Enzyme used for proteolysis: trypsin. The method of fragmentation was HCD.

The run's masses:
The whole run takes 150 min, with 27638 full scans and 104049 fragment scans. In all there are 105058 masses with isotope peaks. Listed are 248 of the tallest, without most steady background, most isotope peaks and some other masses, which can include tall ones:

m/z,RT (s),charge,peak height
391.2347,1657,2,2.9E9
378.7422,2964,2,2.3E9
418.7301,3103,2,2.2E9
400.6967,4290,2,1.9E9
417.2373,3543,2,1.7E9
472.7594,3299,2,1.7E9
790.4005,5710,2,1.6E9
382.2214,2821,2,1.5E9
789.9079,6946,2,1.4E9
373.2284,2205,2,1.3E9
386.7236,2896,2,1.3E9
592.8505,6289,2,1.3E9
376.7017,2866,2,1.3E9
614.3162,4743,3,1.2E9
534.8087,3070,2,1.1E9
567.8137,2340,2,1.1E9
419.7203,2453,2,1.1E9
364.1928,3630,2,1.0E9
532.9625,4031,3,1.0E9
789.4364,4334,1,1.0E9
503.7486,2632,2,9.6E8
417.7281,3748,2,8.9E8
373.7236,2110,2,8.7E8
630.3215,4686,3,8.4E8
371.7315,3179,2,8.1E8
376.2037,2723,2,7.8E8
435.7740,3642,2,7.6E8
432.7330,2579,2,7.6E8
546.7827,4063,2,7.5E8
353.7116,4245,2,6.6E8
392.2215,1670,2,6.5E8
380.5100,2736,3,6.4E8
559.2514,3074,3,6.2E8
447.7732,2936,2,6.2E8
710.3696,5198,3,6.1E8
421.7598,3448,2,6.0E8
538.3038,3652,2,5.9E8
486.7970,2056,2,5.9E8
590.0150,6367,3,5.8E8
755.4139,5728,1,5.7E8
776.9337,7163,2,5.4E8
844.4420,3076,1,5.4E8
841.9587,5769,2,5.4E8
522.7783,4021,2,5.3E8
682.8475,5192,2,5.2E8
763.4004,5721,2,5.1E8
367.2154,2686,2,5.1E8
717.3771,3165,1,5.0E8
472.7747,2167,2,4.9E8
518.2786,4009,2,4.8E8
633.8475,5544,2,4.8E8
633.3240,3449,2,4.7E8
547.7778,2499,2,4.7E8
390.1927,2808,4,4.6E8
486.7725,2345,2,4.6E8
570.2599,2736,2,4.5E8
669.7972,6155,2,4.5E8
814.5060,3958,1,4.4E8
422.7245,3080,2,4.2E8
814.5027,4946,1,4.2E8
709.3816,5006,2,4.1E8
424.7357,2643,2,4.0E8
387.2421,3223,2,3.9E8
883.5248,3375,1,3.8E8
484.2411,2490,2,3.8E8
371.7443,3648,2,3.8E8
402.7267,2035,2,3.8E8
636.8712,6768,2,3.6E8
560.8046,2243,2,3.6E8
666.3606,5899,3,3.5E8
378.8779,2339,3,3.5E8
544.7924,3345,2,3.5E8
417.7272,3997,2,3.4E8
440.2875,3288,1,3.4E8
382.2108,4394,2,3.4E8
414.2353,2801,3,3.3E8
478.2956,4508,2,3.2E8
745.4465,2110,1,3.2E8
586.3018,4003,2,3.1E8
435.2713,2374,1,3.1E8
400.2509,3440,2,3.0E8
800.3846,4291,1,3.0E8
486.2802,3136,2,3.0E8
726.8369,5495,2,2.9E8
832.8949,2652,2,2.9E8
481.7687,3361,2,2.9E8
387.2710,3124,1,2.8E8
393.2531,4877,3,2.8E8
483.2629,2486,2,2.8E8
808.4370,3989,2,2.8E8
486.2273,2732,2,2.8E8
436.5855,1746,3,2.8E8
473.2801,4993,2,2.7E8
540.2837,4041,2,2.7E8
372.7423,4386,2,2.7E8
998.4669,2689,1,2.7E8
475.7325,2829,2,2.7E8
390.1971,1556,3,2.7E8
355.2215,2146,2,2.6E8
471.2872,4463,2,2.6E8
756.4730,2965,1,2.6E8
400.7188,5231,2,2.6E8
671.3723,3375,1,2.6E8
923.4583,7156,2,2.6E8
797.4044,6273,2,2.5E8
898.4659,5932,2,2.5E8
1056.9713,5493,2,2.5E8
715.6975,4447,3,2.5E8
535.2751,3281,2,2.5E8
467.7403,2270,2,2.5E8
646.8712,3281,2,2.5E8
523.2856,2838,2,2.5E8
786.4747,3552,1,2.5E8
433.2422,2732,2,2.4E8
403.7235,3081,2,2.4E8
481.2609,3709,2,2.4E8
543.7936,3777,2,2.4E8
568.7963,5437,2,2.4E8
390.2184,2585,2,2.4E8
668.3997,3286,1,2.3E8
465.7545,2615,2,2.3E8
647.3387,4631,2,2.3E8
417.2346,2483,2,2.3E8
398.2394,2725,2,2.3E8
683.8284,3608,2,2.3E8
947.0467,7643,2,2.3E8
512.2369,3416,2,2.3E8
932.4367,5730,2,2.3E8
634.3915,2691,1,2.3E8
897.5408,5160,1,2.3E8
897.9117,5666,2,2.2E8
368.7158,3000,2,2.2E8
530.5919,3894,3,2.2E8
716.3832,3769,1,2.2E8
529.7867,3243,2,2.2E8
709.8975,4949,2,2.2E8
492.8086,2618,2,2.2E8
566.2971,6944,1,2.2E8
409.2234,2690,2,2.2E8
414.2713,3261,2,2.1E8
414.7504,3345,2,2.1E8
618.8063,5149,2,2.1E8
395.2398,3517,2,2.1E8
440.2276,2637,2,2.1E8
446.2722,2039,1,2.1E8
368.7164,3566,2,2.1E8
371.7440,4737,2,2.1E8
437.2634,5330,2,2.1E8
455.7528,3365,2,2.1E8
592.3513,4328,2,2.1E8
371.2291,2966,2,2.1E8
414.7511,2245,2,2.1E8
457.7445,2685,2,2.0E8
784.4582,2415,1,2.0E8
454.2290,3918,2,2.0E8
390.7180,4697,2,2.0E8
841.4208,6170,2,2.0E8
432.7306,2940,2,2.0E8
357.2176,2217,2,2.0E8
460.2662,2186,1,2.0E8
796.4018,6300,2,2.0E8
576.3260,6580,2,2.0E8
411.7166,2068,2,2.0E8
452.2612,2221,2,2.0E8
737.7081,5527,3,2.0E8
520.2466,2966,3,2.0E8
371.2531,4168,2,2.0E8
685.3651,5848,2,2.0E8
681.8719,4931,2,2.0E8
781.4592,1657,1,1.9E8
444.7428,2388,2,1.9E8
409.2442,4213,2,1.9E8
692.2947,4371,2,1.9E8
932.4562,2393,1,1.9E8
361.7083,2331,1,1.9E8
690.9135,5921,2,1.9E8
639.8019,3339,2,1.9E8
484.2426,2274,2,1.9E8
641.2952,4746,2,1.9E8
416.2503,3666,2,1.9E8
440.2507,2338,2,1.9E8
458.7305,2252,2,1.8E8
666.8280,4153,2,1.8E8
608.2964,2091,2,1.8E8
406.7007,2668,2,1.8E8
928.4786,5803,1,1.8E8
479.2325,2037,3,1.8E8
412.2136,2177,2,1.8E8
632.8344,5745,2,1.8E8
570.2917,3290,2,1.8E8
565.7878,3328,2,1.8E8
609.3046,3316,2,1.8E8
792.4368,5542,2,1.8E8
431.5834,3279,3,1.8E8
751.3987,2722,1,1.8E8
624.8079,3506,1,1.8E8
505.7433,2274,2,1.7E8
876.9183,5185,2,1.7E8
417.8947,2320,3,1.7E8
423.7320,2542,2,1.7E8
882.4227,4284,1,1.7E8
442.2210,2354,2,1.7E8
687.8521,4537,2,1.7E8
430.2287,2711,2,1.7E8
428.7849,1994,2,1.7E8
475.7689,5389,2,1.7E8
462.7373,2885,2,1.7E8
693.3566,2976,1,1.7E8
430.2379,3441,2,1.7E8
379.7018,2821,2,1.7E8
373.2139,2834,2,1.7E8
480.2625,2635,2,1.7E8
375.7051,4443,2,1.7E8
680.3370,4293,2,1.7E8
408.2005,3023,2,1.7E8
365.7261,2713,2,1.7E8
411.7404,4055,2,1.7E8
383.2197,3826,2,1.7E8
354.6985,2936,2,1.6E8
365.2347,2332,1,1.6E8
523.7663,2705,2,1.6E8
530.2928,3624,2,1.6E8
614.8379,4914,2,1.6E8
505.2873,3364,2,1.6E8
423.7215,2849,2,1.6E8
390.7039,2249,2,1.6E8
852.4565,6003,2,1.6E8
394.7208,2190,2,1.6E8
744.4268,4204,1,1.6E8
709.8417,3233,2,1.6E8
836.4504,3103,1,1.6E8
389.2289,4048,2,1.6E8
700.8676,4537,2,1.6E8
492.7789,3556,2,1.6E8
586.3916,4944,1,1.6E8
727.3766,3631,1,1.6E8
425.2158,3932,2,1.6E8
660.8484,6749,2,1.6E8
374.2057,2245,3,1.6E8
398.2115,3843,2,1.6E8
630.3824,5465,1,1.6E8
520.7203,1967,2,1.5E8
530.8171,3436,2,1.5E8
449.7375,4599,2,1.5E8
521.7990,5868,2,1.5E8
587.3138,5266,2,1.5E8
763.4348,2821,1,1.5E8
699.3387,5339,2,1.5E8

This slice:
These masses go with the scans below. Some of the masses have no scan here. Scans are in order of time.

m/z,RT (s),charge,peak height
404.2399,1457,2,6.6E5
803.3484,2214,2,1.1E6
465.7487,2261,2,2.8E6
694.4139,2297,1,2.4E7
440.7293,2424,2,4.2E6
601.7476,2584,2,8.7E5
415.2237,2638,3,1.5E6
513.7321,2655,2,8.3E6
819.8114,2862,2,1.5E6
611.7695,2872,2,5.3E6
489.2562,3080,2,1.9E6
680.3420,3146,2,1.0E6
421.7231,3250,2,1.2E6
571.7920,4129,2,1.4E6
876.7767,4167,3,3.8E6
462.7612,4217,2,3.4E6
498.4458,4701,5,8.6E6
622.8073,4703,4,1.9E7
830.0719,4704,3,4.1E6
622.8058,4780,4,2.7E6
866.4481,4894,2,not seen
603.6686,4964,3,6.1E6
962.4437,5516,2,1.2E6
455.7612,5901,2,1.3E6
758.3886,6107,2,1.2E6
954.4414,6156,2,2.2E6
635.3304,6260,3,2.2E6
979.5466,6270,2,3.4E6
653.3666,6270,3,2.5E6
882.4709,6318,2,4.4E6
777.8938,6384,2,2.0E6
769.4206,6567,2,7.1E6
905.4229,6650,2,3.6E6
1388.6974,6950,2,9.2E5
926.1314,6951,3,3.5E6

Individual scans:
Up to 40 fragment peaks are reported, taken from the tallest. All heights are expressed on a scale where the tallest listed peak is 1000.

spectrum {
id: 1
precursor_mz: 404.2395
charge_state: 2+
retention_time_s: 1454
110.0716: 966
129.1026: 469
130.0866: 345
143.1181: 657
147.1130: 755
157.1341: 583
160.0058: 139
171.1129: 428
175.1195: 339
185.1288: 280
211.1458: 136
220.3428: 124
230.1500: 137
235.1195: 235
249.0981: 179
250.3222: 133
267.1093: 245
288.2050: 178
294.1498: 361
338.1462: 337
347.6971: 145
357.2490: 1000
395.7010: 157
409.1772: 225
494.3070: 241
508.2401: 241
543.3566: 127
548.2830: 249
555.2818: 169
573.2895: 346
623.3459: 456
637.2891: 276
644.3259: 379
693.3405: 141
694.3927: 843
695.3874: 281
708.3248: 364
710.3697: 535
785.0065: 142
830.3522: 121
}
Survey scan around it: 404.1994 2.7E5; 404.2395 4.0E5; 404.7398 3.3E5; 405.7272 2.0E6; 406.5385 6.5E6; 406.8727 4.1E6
Possible identities:
1) LAEHPIK (95%)
Peak assignments: imm H (110.0716), y1-18 (129.1026), y1-17 (130.0866), y1 (147.1130), a2 (157.1341), b2 (185.1288), internal PI (211.1458), internal HP (235.1195), internal EH-18 (249.0981), internal EH (267.1093), internal AEH (338.1462), y6(2+) (347.6971), y3 (357.2490), y4 (494.3070), b5 (548.2830), y5 (623.3459), y6 (694.3927)

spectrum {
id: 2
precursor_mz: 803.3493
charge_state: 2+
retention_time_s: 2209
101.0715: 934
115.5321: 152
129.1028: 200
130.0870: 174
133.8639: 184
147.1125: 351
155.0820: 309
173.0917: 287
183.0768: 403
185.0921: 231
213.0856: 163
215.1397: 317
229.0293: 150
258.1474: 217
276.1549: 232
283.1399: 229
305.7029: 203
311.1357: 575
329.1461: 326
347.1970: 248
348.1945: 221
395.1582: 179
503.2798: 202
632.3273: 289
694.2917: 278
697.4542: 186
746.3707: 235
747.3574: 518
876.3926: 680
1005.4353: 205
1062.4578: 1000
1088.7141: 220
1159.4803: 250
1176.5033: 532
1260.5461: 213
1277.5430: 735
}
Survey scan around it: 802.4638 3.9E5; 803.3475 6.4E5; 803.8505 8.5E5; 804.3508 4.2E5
Possible identities:
1) EAQTNGEEDENLEK (99%)
Peak assignments: imm Q (101.0715), y1-18 (129.1028), y1-17 (130.0870), y1 (147.1125), a2 (173.0917), b2-18 (183.0768), y2-18 (258.1474), y2 (276.1549), b3-18 (311.1357), b3 (329.1461), y4 (503.2798), y5 (632.3273), y12-18(2+) (694.2917), y6 (747.3574), y7 (876.3926), y8 (1005.4353), y9 (1062.4578), y10-17 (1159.4803), y10 (1176.5033), y11 (1277.5430)

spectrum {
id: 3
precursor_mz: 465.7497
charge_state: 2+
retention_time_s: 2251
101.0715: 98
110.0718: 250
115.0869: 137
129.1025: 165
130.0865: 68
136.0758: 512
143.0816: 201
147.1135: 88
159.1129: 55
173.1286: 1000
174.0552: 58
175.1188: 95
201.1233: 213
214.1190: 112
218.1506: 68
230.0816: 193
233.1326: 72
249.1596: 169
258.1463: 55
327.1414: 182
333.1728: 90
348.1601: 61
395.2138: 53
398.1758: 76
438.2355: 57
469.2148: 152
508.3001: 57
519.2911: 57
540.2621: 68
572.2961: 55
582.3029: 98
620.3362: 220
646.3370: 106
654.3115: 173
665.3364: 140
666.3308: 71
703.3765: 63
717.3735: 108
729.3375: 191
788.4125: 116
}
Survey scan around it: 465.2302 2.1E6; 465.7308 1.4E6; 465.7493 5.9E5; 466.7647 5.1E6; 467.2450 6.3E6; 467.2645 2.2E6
Possible identities:
1) AAAAALEDAK (99%)
Peak assignments: a2 (115.0869), y1-18 (129.1025), y1-17 (130.0865), b2 (143.0816), y1 (147.1135), y2-17 (201.1233), b3 (214.1190), y2 (218.1506), y3 (333.1728), y6 (646.3370), y7 (717.3735), y8 (788.4125)

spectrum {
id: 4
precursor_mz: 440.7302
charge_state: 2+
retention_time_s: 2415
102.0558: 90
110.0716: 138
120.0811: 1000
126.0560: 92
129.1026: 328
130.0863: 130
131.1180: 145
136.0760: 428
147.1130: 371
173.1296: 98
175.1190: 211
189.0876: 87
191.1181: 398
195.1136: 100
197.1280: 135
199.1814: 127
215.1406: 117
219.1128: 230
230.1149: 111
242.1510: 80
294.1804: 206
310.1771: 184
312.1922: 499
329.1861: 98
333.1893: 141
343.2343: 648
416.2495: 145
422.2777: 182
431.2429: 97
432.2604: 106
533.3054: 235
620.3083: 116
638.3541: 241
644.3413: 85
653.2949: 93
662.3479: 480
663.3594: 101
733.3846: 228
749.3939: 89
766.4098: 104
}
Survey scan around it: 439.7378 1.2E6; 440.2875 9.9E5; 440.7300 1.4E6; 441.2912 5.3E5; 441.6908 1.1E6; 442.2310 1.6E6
Possible identities:
1) FAETVASR (99%)
Peak assignments: imm E (102.0558), imm F (120.0811), y1 (175.1190), a2 (191.1181), b2 (219.1128), y3 (333.1893), y4 (432.2604), y5 (533.3054), y6-18 (644.3413), y6 (662.3479), y7 (733.3846)

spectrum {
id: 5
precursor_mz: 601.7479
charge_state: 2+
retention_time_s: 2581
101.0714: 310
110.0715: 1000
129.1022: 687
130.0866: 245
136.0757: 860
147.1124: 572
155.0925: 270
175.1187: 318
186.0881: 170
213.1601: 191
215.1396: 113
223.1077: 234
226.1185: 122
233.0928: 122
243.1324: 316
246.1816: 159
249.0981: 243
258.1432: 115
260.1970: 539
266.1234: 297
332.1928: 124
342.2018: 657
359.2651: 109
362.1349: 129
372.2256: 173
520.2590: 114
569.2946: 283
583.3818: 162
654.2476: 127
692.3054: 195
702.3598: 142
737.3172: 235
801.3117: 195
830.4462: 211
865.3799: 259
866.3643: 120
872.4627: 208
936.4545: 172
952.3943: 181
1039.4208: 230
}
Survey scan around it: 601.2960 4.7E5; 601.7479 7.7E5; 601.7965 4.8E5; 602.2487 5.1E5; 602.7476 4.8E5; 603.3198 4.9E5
Possible identities:
1) YSEMSDEDVK (99%)
Peak assignments: y1-18 (129.1022), y1-17 (130.0866), imm Y (136.0757), y1 (147.1124), a2 (223.1077), b2-18 (233.0928), y2 (246.1816), b3-18 (362.1349), y6 (692.3054), y8 (952.3943), y9 (1039.4208)

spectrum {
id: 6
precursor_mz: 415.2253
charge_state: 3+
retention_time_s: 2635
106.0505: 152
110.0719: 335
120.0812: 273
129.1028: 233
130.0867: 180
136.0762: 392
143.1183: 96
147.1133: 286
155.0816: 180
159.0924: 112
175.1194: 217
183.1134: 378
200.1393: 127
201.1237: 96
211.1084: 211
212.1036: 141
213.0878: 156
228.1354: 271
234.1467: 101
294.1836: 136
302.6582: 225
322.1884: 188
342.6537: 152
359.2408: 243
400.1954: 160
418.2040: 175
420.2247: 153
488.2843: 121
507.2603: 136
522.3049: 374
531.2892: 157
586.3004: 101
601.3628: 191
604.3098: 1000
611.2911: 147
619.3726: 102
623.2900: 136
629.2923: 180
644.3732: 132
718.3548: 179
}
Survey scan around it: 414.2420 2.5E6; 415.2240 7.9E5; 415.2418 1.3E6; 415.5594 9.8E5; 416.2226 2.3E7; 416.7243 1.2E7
Possible identities:
1) GGGHVSQVYAIR (70%)
2) something else (30%)
Peak assignments: imm H (110.0719), imm Y (136.0762), y1 (175.1194), y3 (359.2408), y4 (522.3049), b7 (623.2900)

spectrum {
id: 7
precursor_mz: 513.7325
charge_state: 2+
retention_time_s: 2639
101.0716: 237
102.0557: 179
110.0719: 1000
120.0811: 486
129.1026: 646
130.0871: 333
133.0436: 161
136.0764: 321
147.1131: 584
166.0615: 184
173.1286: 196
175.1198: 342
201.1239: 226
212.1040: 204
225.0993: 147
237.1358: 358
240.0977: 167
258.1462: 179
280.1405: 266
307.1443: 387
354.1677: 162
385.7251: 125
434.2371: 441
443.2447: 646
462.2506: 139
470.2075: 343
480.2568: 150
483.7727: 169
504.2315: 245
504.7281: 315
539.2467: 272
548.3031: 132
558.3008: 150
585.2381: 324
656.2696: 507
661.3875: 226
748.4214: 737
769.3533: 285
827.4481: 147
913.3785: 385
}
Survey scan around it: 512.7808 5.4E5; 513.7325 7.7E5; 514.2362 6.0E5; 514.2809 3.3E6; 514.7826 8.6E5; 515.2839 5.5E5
Possible identities:
1) QELADYC(cam)K (99%)
Peak assignments: a1 (101.0716), imm E (102.0557), y1-18 (129.1026), y1-17 (130.0871), imm C(cam) (133.0436), imm Y (136.0764), y1 (147.1131), b2-18 (240.0977), y2 (307.1443), b3-17 (354.1677), y3 (470.2075), precursor-18(2+) (504.7281), b5-18 (539.2467), y4 (585.2381), y5 (656.2696), y6 (769.3533)

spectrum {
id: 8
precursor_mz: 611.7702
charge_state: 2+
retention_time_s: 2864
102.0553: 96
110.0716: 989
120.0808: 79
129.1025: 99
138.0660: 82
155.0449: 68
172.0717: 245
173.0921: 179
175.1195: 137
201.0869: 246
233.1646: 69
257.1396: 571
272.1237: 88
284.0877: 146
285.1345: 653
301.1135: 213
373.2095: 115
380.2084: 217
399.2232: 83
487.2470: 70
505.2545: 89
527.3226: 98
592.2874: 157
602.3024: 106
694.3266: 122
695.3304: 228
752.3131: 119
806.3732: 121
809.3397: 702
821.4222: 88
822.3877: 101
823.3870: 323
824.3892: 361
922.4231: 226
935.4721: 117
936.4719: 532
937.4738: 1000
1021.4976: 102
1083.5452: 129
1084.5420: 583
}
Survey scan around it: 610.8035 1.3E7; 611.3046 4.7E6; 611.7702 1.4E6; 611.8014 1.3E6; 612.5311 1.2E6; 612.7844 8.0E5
Possible identities:
1) GNELGC(cam)SGC(cam)LR (99%)
Peak assignments: imm E (102.0553), b2-17 (155.0449), b2 (172.0717), y1 (175.1195), b3-17 (284.0877), b3 (301.1135), y4-18 (487.2470), y4 (505.2545), y5 (592.2874), y6 (752.3131), y7 (809.3397), y8 (922.4231)

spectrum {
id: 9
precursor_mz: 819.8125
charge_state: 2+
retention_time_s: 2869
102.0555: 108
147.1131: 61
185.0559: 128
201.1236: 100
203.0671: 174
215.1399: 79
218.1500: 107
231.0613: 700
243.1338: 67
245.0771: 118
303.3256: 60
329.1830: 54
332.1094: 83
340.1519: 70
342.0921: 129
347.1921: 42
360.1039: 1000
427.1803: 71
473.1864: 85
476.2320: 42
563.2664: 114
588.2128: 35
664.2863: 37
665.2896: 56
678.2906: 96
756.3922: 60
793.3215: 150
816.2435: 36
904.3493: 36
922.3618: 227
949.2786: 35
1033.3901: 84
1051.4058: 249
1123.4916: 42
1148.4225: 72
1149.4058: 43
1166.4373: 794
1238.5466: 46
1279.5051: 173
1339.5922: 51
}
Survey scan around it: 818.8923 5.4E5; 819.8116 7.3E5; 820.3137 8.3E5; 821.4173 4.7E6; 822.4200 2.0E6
Possible identities:
1) DDEIDEEDDSEEAK (99%)
Peak assignments: imm E (102.0555), y1 (147.1131), y2-17 (201.1236), a2 (203.0671), internal EI-28 (215.1399), y2 (218.1500), b2 (231.0613), internal EI (243.1338), internal DE (245.0771), y3-18 (329.1830), a3 (332.1094), b3-18 (342.0921), y3 (347.1921), b3 (360.1039), b4 (473.1864), y4 (476.2320), y5 (563.2664), b5 (588.2128), y6 (678.2906), y7 (793.3215), y8-18 (904.3493), y8 (922.3618), y9-18 (1033.3901), y9 (1051.4058), y10-18 (1148.4225), y10-17 (1149.4058), y10 (1166.4373), y11 (1279.5051)

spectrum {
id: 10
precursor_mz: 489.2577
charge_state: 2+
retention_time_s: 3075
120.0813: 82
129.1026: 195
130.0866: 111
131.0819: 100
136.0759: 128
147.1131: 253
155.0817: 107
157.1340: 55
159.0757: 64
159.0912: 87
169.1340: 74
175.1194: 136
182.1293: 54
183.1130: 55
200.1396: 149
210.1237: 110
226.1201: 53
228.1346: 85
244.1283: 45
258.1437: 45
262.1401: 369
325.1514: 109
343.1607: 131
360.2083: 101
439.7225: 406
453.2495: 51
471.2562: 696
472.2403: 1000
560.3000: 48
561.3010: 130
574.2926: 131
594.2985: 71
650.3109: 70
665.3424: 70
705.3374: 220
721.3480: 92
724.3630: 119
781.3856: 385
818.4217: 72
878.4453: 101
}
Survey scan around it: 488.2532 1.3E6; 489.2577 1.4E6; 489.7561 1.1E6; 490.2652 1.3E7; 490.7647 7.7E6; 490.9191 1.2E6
Possible identities:
1) VPGYGESIR (95%)
Peak assignments: imm Y (136.0759), a2 (169.1340), y1 (175.1194), y4-17(2+) (244.1283), y8(2+) (439.7225), y5 (561.3010), y6 (724.3630), y7 (781.3856), y8 (878.4453)

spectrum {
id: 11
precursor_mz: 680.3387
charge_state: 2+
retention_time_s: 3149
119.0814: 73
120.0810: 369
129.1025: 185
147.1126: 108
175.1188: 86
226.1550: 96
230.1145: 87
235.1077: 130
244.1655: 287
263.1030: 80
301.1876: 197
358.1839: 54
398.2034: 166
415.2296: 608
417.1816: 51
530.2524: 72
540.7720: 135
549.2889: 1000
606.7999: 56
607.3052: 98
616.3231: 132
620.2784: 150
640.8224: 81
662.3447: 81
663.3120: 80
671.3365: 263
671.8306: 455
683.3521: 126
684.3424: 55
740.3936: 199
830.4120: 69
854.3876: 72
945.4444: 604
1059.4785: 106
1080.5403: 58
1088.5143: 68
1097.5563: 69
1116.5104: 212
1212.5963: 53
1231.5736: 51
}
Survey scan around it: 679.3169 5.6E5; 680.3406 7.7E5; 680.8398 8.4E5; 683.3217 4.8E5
Possible identities:
1) FDGSGRPIDNGPK (99%)
Peak assignments: imm F (120.0810), y1-18 (129.1025), y1 (147.1126), y2-18 (226.1550), a2 (235.1077), y2 (244.1655), b2 (263.1030), y3 (301.1876), internal GSGR (358.1839), y4-17 (398.2034), y4 (415.2296), y5 (530.2524), y11-17(2+) (540.7720), y11(2+) (549.2889), y12(2+) (606.7999), b6 (620.2784), precursor-18(2+) (671.3365), precursor-17(2+) (671.8306), y7 (740.3936), b8 (830.4120), b9 (945.4444), b10 (1059.4785), y11-17 (1080.5403), a11 (1088.5143), y11 (1097.5563), b11 (1116.5104), y12 (1212.5963)

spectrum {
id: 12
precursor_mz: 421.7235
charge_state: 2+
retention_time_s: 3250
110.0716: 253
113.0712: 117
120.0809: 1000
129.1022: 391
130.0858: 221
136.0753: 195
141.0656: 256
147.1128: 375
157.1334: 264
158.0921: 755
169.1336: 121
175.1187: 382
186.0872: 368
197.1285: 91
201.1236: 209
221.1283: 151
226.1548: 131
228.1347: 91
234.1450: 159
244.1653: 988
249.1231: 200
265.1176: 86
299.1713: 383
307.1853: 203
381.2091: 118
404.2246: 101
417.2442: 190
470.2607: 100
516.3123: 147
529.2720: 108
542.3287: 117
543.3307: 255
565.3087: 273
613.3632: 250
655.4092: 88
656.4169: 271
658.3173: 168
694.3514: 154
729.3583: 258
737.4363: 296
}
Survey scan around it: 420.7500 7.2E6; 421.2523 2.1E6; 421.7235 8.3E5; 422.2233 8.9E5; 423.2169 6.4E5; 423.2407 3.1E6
Possible identities:
1) IANYFSK (99%)
Peak assignments: imm F (120.0809), y1-18 (129.1022), y1-17 (130.0858), imm Y (136.0753), y1 (147.1128), a2 (157.1334), y2 (234.1450), b3 (299.1713), y3 (381.2091), y5 (658.3173), y6 (729.3583)

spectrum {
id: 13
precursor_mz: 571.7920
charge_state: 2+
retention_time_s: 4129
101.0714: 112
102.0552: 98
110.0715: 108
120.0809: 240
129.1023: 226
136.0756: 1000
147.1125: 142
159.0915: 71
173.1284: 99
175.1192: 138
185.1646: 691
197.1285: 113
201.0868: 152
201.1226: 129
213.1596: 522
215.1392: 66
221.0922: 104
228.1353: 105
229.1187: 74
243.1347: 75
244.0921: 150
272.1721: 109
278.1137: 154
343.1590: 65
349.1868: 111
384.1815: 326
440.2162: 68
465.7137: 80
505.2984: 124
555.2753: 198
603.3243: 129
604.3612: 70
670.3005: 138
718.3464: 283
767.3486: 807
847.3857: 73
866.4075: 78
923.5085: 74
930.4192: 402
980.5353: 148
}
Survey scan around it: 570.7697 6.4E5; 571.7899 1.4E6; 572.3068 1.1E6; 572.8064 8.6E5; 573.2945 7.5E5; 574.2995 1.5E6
Possible identities:
1) VLYPDSSSFK (99%)
Peak assignments: imm F (120.0809), y1-18 (129.1023), imm Y (136.0756), y1 (147.1125), a2 (185.1646), b2 (213.1596), y7(2+) (384.1815), y8(2+) (465.7137), y5 (555.2753), y6 (670.3005), y7 (767.3486), y8 (930.4192)

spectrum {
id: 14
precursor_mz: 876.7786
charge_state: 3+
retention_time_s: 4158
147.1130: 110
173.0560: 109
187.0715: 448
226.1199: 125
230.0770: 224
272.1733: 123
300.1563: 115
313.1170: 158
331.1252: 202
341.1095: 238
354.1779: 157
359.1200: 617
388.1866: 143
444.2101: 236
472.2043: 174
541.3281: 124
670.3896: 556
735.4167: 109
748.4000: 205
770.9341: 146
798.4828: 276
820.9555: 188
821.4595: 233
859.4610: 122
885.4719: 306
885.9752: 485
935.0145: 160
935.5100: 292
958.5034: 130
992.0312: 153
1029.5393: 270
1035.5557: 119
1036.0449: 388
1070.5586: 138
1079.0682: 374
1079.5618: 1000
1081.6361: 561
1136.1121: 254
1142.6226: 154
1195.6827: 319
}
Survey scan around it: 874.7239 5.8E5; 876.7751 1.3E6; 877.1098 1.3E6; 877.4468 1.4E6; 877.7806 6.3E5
Possible identities:
1) GDGEISSNVETASSVNPSVKPQNAIK (99%)
Peak assignments: y1 (147.1130), b2 (173.0560), internal GE (187.0715), internal PQ (226.1199), b3 (230.0770), internal GEI (300.1563), a4 (331.1252), b4-18 (341.1095), b4 (359.1200), internal SSNV (388.1866), a5 (444.2101), b5 (472.2043), y10(2+) (541.3281), y6 (670.3896), y7 (798.4828), y16(2+) (820.9555), y16(2+) M+1 (821.4595), y17(2+) (885.4719), y17(2+) M+1 (885.9752), y18(2+) (935.0145), y18(2+) M+1 (935.5100), y19(2+) (992.0312), y20(2+) (1035.5557), y21-17(2+) (1070.5586), y21(2+) (1079.0682), y10 (1081.6361), y11 (1195.6827)

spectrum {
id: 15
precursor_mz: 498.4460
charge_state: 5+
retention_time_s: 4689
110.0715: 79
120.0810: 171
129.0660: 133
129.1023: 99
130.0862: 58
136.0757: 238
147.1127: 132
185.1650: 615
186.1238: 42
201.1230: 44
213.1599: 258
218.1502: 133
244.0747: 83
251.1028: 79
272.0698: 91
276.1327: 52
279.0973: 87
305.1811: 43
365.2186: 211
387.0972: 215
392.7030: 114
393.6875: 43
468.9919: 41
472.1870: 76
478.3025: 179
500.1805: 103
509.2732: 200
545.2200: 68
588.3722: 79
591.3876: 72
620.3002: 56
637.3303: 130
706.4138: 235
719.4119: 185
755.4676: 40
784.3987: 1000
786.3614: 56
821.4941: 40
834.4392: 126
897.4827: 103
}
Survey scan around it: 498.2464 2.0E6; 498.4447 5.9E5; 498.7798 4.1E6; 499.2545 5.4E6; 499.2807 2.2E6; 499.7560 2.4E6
Possible identities:
1) KEGDDAPESPDIHFEPVVHLEK (60%)
2) something else (40%)
Peak assignments: imm H (110.0715), imm F (120.0810), y1-18 (129.1023), y1-17 (130.0862), y1 (147.1127), y4-17 (509.2732), b5 (545.2200), y6-18 (706.4138), y7 (821.4941)

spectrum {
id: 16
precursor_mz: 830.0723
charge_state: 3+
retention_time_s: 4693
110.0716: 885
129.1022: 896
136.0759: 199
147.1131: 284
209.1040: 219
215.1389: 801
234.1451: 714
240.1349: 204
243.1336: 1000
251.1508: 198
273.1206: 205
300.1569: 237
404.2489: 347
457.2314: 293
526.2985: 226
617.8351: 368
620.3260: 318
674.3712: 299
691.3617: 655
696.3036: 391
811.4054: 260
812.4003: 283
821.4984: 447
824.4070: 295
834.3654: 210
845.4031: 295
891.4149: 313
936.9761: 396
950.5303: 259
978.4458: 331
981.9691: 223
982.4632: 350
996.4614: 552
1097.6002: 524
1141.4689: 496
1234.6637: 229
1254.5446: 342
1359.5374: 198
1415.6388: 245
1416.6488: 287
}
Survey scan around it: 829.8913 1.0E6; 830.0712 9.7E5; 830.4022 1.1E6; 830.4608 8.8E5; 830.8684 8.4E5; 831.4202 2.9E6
Possible identities:
1) KEGDDAPESPDIHFEPVVHLEK (90%)
Peak assignments: imm H (110.0716), y1-18 (129.1022), y1 (147.1131), b2-18 (240.1349), y4 (526.2985), y10(2+) (617.8351), y11(2+) (674.3712), b13(2+) (696.3036), y7 (821.4984), precursor-17(3+) (824.4070), b15(2+) (834.3654), y16(2+) (936.9761), y8 (950.5303), b18(2+) (981.9691), b18(2+) M+1 (982.4632), y9 (1097.6002), b11 (1141.4689), y10 (1234.6637), b12 (1254.5446)

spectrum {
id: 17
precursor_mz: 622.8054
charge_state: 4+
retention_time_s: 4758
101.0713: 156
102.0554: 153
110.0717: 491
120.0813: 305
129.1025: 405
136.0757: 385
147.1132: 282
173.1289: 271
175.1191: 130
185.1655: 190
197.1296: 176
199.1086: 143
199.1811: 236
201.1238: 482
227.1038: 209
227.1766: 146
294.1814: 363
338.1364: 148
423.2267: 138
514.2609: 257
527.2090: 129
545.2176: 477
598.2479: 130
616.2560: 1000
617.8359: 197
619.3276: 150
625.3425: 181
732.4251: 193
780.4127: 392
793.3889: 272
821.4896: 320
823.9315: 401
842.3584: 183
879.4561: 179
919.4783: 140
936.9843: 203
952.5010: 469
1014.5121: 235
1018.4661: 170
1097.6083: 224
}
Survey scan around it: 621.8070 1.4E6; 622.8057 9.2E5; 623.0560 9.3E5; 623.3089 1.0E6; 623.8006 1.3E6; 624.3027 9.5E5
The same neutral mass as scan 16, in a different charge state. The peaks in common include scan 16's y1, y7, y9, y10(2+) and y16(2+).
Possible identities:
1) KEGDDAPESPDIHFEPVVHLEK (90%)
Peak assignments: imm E (102.0554), imm H (110.0717), imm F (120.0813), y1-18 (129.1025), y1 (147.1132), internal PV (197.1296), internal PE-28 (199.1086), internal PE (227.1038), b5-18 (527.2090), b5 (545.2176), b6-18 (598.2479), b6 (616.2560), y10(2+) (617.8359), y13(2+) (780.4127), y7 (821.4896), y14(2+) (823.9315), b8 (842.3584), y15-18(2+) (879.4561), y16(2+) (936.9843), y9 (1097.6083)

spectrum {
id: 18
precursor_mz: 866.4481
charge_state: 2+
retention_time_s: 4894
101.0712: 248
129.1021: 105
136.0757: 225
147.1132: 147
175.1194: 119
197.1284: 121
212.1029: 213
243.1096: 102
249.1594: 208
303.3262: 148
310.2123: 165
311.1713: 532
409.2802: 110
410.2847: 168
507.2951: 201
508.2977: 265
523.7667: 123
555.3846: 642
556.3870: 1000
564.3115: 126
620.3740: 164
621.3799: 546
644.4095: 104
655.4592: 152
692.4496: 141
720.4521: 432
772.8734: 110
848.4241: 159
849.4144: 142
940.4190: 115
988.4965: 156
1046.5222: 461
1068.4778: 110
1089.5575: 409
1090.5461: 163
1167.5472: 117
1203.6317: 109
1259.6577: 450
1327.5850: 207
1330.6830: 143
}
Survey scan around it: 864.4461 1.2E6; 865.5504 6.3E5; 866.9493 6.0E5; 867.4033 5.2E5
Possible identities:
1) ISNSAGLTDNDAITLAR (90%)
Peak assignments: y1 (175.1194), y6 (644.4095), y9 (988.4965), y10 (1089.5575), y12 (1259.6577), y13 (1330.6830)

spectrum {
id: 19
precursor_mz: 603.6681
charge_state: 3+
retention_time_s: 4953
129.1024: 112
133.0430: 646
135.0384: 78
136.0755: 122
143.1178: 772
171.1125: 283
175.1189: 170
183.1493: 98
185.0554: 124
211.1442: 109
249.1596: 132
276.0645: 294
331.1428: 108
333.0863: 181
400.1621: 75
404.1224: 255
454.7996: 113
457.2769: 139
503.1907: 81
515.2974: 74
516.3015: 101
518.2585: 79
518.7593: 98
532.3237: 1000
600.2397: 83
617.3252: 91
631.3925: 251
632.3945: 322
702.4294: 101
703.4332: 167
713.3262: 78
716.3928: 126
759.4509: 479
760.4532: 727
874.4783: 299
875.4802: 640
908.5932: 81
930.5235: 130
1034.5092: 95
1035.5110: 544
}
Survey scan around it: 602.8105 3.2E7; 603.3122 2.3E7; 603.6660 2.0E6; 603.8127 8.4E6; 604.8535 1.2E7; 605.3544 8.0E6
Possible identities:
1) DFHAELSTPLLKPVNK (90%)
Peak assignments: y1-18 (129.1024), b3 (400.1621), y8(2+) (454.7996), y4 (457.2769), y14(3+) (516.3015), b5 (600.2397), b6 (713.3262), y8 (908.5932)

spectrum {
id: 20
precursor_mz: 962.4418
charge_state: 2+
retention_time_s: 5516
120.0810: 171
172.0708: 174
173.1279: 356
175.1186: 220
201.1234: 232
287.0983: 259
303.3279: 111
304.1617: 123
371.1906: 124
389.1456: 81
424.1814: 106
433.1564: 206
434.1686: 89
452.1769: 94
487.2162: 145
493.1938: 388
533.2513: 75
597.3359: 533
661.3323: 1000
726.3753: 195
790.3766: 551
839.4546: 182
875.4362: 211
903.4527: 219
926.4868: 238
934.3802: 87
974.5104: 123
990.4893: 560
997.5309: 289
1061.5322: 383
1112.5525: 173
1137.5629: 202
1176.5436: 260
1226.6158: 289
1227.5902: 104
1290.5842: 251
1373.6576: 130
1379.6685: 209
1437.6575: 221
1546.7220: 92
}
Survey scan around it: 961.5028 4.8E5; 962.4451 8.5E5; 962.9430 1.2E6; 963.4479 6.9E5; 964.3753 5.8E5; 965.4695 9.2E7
Possible identities:
1) SLNGDFNDASIEPM(ox)LER (98%)
Peak assignments: imm F (120.0810), internal NG (172.0708), a2 (173.1279), y1 (175.1186), b2 (201.1234), internal NGD (287.0983), y2 (304.1617), internal NGDF (434.1686), b5 (487.2162), y5-64 (597.3359), y5 (661.3323), y6-64 (726.3753), y6 (790.3766), y7-64 (839.4546), y7 (903.4527), y8-64 (926.4868), b9 (934.3802), y8 (990.4893), y9-64 (997.5309), y9 (1061.5322), y10-64 (1112.5525), y10 (1176.5436), y11 (1290.5842), y12-64 (1373.6576), y12 (1437.6575)

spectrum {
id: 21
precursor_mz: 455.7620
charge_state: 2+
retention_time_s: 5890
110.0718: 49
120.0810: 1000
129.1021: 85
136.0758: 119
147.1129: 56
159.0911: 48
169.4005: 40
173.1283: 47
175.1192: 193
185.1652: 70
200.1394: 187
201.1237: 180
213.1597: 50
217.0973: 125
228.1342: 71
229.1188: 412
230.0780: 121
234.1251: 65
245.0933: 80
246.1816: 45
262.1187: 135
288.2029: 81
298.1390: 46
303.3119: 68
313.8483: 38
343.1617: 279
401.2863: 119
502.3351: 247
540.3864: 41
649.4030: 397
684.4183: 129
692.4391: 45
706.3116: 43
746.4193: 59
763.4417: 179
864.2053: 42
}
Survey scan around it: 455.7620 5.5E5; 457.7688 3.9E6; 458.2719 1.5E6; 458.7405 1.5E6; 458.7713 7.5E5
Possible identities:
1) FNFTLLR (99%)
Peak assignments: imm F (120.0810), y1 (175.1192), a2 (234.1251), b2-17 (245.0933), b2 (262.1187), y2 (288.2029), y3 (401.2863), y4 (502.3351), y5 (649.4030), y6-17 (746.4193), y6 (763.4417)

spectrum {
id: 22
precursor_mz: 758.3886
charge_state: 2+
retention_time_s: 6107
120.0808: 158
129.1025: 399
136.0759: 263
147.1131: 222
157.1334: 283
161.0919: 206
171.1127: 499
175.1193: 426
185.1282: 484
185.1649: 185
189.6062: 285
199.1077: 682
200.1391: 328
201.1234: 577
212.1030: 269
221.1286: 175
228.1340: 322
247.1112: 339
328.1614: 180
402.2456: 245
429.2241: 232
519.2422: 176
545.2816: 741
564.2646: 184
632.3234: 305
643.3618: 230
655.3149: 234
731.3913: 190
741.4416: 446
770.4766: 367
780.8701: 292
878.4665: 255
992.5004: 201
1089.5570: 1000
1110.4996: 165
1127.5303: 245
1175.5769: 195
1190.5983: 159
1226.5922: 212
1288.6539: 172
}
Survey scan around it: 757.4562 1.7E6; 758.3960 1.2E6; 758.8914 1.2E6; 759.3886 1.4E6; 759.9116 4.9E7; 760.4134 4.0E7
Possible identities:
1) DLPTPNFVINEEK (99%)
Peak assignments: imm F (120.0808), y1-18 (129.1025), y1 (147.1131), a2 (201.1234), y4 (519.2422), y9(2+) (545.2816), y5 (632.3234), y6 (731.3913), y7 (878.4665), y8 (992.5004), y9 (1089.5570), y10 (1190.5983)

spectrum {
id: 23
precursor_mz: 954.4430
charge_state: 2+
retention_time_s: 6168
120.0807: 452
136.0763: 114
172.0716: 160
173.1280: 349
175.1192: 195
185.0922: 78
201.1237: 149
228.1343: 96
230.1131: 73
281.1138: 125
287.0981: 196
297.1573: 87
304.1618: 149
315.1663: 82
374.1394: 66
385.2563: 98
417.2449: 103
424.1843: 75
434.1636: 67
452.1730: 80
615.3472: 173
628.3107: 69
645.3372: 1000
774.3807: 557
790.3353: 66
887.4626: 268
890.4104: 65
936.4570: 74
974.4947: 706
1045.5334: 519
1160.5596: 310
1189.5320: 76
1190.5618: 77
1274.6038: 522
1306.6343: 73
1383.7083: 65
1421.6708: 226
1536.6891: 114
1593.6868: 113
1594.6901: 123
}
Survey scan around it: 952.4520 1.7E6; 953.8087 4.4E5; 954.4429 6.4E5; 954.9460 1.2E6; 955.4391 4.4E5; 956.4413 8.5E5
Compared with scan 20, this peptide measures about 16.00 Da lighter. The peaks in common include that scan's b2, y1 and y2. Shifted by that mass: that scan's y5 to 645.3372, y6 to 774.3807, y7 to 887.4626, y8 to 974.4947, y9 to 1045.5334.
Possible identities:
1) SLNGDFNDASIEPMLER (99%)
Peak assignments: imm F (120.0807), internal NG (172.0716), a2 (173.1280), y1 (175.1192), b2 (201.1237), internal LN (228.1343), internal NGD (287.0981), b3-18 (297.1573), y2 (304.1618), b3 (315.1663), y3 (417.2449), internal NGDF (434.1636), y5-17 (628.3107), y5 (645.3372), y6 (774.3807), y7 (887.4626), y8 (974.4947), y9 (1045.5334), y10 (1160.5596), y11 (1274.6038), y12 (1421.6708), y13 (1536.6891)

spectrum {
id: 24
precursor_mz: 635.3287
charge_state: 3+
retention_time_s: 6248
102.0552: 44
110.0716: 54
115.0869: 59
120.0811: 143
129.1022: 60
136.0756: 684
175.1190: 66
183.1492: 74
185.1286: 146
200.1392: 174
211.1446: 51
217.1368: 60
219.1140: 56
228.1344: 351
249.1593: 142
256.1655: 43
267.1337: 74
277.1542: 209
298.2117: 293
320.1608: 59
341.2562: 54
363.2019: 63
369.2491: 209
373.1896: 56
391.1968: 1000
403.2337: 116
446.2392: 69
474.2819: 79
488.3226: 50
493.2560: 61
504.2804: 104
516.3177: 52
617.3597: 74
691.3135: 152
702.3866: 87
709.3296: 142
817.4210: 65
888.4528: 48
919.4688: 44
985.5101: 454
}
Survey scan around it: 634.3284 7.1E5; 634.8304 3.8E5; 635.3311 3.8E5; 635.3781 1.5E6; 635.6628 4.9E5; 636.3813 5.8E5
Possible identities:
1) ETNIHNPLPADLDWIR (90%)
Peak assignments: a1 (102.0552), imm H (110.0716), y1 (175.1190), y3 (474.2819), y8(2+) (493.2560), b6-18 (691.3135), y5 (702.3866), b6 (709.3296), y6 (817.4210), y7 (888.4528), b8 (919.4688), y8 (985.5101)

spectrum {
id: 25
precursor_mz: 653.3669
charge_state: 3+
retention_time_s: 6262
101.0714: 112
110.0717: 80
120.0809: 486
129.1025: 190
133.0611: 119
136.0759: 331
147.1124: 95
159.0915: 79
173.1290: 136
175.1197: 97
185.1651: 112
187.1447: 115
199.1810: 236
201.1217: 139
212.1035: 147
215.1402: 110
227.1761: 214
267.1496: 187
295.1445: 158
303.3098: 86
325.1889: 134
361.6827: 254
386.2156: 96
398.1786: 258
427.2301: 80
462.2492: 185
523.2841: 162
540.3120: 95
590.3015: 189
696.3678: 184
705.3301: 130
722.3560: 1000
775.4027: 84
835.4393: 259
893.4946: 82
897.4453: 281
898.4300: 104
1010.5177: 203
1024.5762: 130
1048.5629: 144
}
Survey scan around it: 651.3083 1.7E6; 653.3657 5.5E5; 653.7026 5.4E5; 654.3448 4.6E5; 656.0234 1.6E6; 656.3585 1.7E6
Possible identities:
1) LLGNVTIAQGGVLPNIHQN (90%)
Peak assignments: imm Q (101.0714), imm H (110.0717), y1 (133.0611), a2 (199.1810), b2 (227.1761), internal LPN (325.1889), y6(2+) (361.6827), y3 (398.1786), internal PNIH (462.2492), internal PNIHQ (590.3015), y6-17 (705.3301), y6 (722.3560), y7 (835.4393), b9-17 (893.4946), b11 (1024.5762), y10 (1048.5629)

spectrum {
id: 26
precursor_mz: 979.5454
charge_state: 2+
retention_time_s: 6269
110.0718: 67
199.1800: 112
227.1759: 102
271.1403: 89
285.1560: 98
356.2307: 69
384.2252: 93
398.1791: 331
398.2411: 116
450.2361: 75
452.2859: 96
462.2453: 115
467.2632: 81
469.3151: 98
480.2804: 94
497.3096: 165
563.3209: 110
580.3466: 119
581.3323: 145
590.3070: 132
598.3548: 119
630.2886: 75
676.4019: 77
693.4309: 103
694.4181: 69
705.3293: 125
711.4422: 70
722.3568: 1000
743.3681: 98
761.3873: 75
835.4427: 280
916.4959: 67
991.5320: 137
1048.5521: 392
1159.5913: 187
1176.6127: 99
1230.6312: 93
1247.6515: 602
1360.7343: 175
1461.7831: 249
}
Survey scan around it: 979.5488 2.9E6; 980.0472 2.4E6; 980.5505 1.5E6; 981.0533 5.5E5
The same neutral mass as scan 25, at another charge and at about the same time. Shared peaks include scan 25's b2, y3, y6, y7 and y10.
Possible identities:
1) LLGNVTIAQGGVLPNIHQN (99%)
Peak assignments: imm H (110.0718), a2 (199.1800), b2 (227.1759), internal GNV (271.1403), internal LGN (285.1560), internal LGNV (384.2252), y3 (398.1791), b4 (398.2411), internal PNIH (462.2453), a5 (469.3151), b5-17 (480.2804), b5 (497.3096), b6-18 (580.3466), b6-17 (581.3323), internal PNIHQ (590.3070), b6 (598.3548), b7-18 (693.4309), b7-17 (694.4181), y6-17 (705.3293), b7 (711.4422), y6 (722.3568), y7 (835.4427), y9 (991.5320), y10 (1048.5521), y11-17 (1159.5913), y11 (1176.6127), y12-17 (1230.6312), y12 (1247.6515), y13 (1360.7343), y14 (1461.7831)

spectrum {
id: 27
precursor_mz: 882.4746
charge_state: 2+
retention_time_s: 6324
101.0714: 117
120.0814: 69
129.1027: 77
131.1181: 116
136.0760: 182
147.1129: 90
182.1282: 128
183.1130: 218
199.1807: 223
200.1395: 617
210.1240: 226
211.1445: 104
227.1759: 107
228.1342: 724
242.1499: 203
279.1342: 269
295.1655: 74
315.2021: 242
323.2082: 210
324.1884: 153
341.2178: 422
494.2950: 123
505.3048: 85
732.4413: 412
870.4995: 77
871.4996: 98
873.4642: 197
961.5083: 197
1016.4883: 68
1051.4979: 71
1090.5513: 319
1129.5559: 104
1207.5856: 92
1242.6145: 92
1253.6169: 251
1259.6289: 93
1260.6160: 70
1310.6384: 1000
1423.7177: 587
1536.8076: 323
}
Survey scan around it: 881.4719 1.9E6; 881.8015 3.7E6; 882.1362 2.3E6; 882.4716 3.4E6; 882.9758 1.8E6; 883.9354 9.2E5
Possible identities:
1) QVILGYENDARPILY (99%)
Peak assignments: a1 (101.0714), imm Y (136.0760), internal IL-28 (199.1807), a2 (200.1395), b2-18 (210.1240), internal PI (211.1445), internal IL (227.1759), b2 (228.1342), y2 (295.1655), b3-18 (323.2082), b3-17 (324.1884), b3 (341.2178), b5-17 (494.2950), y4 (505.3048), y6 (732.4413), precursor-18(2+) (873.4642), y8 (961.5083), y9 (1090.5513), b11-17 (1242.6145), y10 (1253.6169), b11 (1259.6289), y11 (1310.6384), y12 (1423.7177), y13 (1536.8076)

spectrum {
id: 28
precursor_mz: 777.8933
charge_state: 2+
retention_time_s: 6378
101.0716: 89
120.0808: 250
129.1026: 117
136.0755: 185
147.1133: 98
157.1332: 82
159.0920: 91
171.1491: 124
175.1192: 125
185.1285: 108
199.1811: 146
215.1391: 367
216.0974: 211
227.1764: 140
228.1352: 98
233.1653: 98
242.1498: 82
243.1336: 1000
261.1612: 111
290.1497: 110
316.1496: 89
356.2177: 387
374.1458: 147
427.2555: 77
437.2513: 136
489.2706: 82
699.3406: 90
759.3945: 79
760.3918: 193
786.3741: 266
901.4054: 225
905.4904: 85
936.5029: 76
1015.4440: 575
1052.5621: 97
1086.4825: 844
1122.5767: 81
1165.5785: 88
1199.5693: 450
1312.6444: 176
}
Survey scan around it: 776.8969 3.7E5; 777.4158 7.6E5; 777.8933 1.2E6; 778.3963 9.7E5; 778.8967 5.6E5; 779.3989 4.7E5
Possible identities:
1) LEILANDSFDVYR (99%)
Peak assignments: imm F (120.0808), imm Y (136.0755), internal LA-28 (157.1332), y1 (175.1192), internal LA (185.1285), internal IL-28 (199.1811), a2 (215.1391), internal IL (227.1764), b2 (243.1336), b3 (356.2177), internal EILA (427.2555), y3 (437.2513), y5 (699.3406), y6 (786.3741), y7 (901.4054), y8 (1015.4440), y9 (1086.4825), y10 (1199.5693), y11 (1312.6444)

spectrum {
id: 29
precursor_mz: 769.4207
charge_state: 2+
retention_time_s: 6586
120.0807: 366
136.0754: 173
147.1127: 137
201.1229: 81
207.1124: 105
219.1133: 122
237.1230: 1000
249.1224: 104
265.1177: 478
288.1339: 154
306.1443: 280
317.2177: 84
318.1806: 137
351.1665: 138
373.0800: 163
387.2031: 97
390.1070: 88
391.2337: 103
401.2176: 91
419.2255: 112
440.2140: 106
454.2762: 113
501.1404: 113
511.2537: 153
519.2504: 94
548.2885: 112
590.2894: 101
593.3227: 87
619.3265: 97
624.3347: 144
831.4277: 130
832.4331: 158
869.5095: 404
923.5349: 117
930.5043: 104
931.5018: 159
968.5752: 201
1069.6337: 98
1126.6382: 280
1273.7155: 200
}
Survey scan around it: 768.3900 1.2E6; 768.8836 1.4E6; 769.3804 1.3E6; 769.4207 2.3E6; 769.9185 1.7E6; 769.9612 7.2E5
Possible identities:
1) TYFGTVVPNLDAIK (85%)
2) something else (15%)
Peak assignments: imm F (120.0807), imm Y (136.0754), y1 (147.1127), internal TV (201.1229), a2 (237.1230), b2 (265.1177), internal FGT-18 (288.1339), internal FGT (306.1443), internal PNLD (440.2140), internal PNLDA (511.2537), internal PNLDAI (624.3347), y8 (869.5095), y9 (968.5752), y10 (1069.6337), y11 (1126.6382), y12 (1273.7155)

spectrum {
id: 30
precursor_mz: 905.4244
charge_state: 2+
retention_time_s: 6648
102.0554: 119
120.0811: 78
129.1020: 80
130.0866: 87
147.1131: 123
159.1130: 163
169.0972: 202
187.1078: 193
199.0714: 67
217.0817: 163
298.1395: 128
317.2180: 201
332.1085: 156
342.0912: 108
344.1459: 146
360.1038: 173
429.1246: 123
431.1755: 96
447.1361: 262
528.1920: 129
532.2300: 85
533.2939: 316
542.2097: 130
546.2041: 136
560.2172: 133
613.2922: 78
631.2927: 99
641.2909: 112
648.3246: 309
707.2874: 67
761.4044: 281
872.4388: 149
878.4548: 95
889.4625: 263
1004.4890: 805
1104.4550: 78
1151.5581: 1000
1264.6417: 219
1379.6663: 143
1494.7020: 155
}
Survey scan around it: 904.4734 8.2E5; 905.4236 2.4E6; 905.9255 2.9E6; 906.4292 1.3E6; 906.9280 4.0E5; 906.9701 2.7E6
Possible identities:
1) VSEDDLFDQLDSEGIK (99%)
Peak assignments: imm E (102.0554), imm F (120.0811), y1-18 (129.1020), y1-17 (130.0866), y1 (147.1131), a2 (159.1130), b2-18 (169.0972), b2 (187.1078), internal SE-18 (199.0714), internal SE (217.0817), b3-18 (298.1395), y3 (317.2180), internal SED (332.1085), internal EDD-18 (342.0912), internal DDL (344.1459), internal EDD (360.1038), b4 (431.1755), internal SEDD (447.1361), b5-18 (528.1920), y5 (533.2939), b5 (546.2041), y6-17 (631.2927), y6 (648.3246), y7 (761.4044), y8-17 (872.4388), y8 (889.4625), y9 (1004.4890), y10 (1151.5581), y11 (1264.6417), y12 (1379.6663), y13 (1494.7020)

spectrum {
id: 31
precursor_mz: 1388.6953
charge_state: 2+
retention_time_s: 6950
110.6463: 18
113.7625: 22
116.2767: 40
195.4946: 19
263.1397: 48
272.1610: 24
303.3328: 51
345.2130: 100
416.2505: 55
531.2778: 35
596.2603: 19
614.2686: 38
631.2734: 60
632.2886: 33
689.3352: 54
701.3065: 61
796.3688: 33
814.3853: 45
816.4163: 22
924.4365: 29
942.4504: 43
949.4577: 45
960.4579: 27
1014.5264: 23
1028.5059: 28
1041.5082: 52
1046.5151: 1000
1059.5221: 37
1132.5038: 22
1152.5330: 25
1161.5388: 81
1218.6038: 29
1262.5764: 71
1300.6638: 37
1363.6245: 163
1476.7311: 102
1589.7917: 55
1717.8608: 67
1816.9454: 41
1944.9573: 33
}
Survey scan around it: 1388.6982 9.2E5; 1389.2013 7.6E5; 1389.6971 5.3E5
Possible identities:
1) SLATSGDSLGAVQLLTTDPPYSADAPTK (99%)
Peak assignments: b3 (272.1610), y3 (345.2130), y4 (416.2505), y5 (531.2778), b7-18 (614.2686), internal PPYSAD (631.2734), b7 (632.2886), y7 (689.3352), b8-18 (701.3065), b9-18 (814.3853), b11-18 (942.4504), y9 (949.4577), b11 (960.4579), y10-18 (1028.5059), b12-18 (1041.5082), y10 (1046.5151), b12 (1059.5221), y11 (1161.5388), y12 (1262.5764), b14 (1300.6638), y13 (1363.6245), y14 (1476.7311), y15 (1589.7917), y16 (1717.8608), y17 (1816.9454), y19 (1944.9573)

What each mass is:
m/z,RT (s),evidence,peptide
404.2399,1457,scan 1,LAEHPIK
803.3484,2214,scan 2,EAQTNGEEDENLEK
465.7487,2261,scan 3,AAAAALEDAK
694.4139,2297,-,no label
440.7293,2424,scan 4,FAETVASR
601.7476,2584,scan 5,YSEMSDEDVK
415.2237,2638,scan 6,GGGHVSQVYAIR (uncertain)
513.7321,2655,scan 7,QELADYC(cam)K
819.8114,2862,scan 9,DDEIDEEDDSEEAK
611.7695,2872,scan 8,GNELGC(cam)SGC(cam)LR
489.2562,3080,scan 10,VPGYGESIR
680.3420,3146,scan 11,FDGSGRPIDNGPK
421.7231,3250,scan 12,IANYFSK
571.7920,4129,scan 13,VLYPDSSSFK
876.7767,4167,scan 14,GDGEISSNVETASSVNPSVKPQNAIK
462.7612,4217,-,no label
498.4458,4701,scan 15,KEGDDAPESPDIHFEPVVHLEK (uncertain)
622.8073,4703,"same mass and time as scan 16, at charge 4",KEGDDAPESPDIHFEPVVHLEK
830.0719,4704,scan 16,KEGDDAPESPDIHFEPVVHLEK
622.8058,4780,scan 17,KEGDDAPESPDIHFEPVVHLEK
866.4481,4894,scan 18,ISNSAGLTDNDAITLAR
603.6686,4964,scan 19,DFHAELSTPLLKPVNK
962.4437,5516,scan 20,SLNGDFNDASIEPM(ox)LER
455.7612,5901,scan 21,FNFTLLR
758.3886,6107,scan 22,DLPTPNFVINEEK
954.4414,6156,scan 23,SLNGDFNDASIEPMLER
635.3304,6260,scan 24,ETNIHNPLPADLDWIR
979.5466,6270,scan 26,LLGNVTIAQGGVLPNIHQN
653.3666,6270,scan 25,LLGNVTIAQGGVLPNIHQN
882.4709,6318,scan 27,QVILGYENDARPILY
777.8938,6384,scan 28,LEILANDSFDVYR
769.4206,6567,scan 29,TYFGTVVPNLDAIK
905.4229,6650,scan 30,VSEDDLFDQLDSEGIK
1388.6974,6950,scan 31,SLATSGDSLGAVQLLTTDPPYSADAPTK
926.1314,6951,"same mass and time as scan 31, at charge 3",SLATSGDSLGAVQLLTTDPPYSADAPTK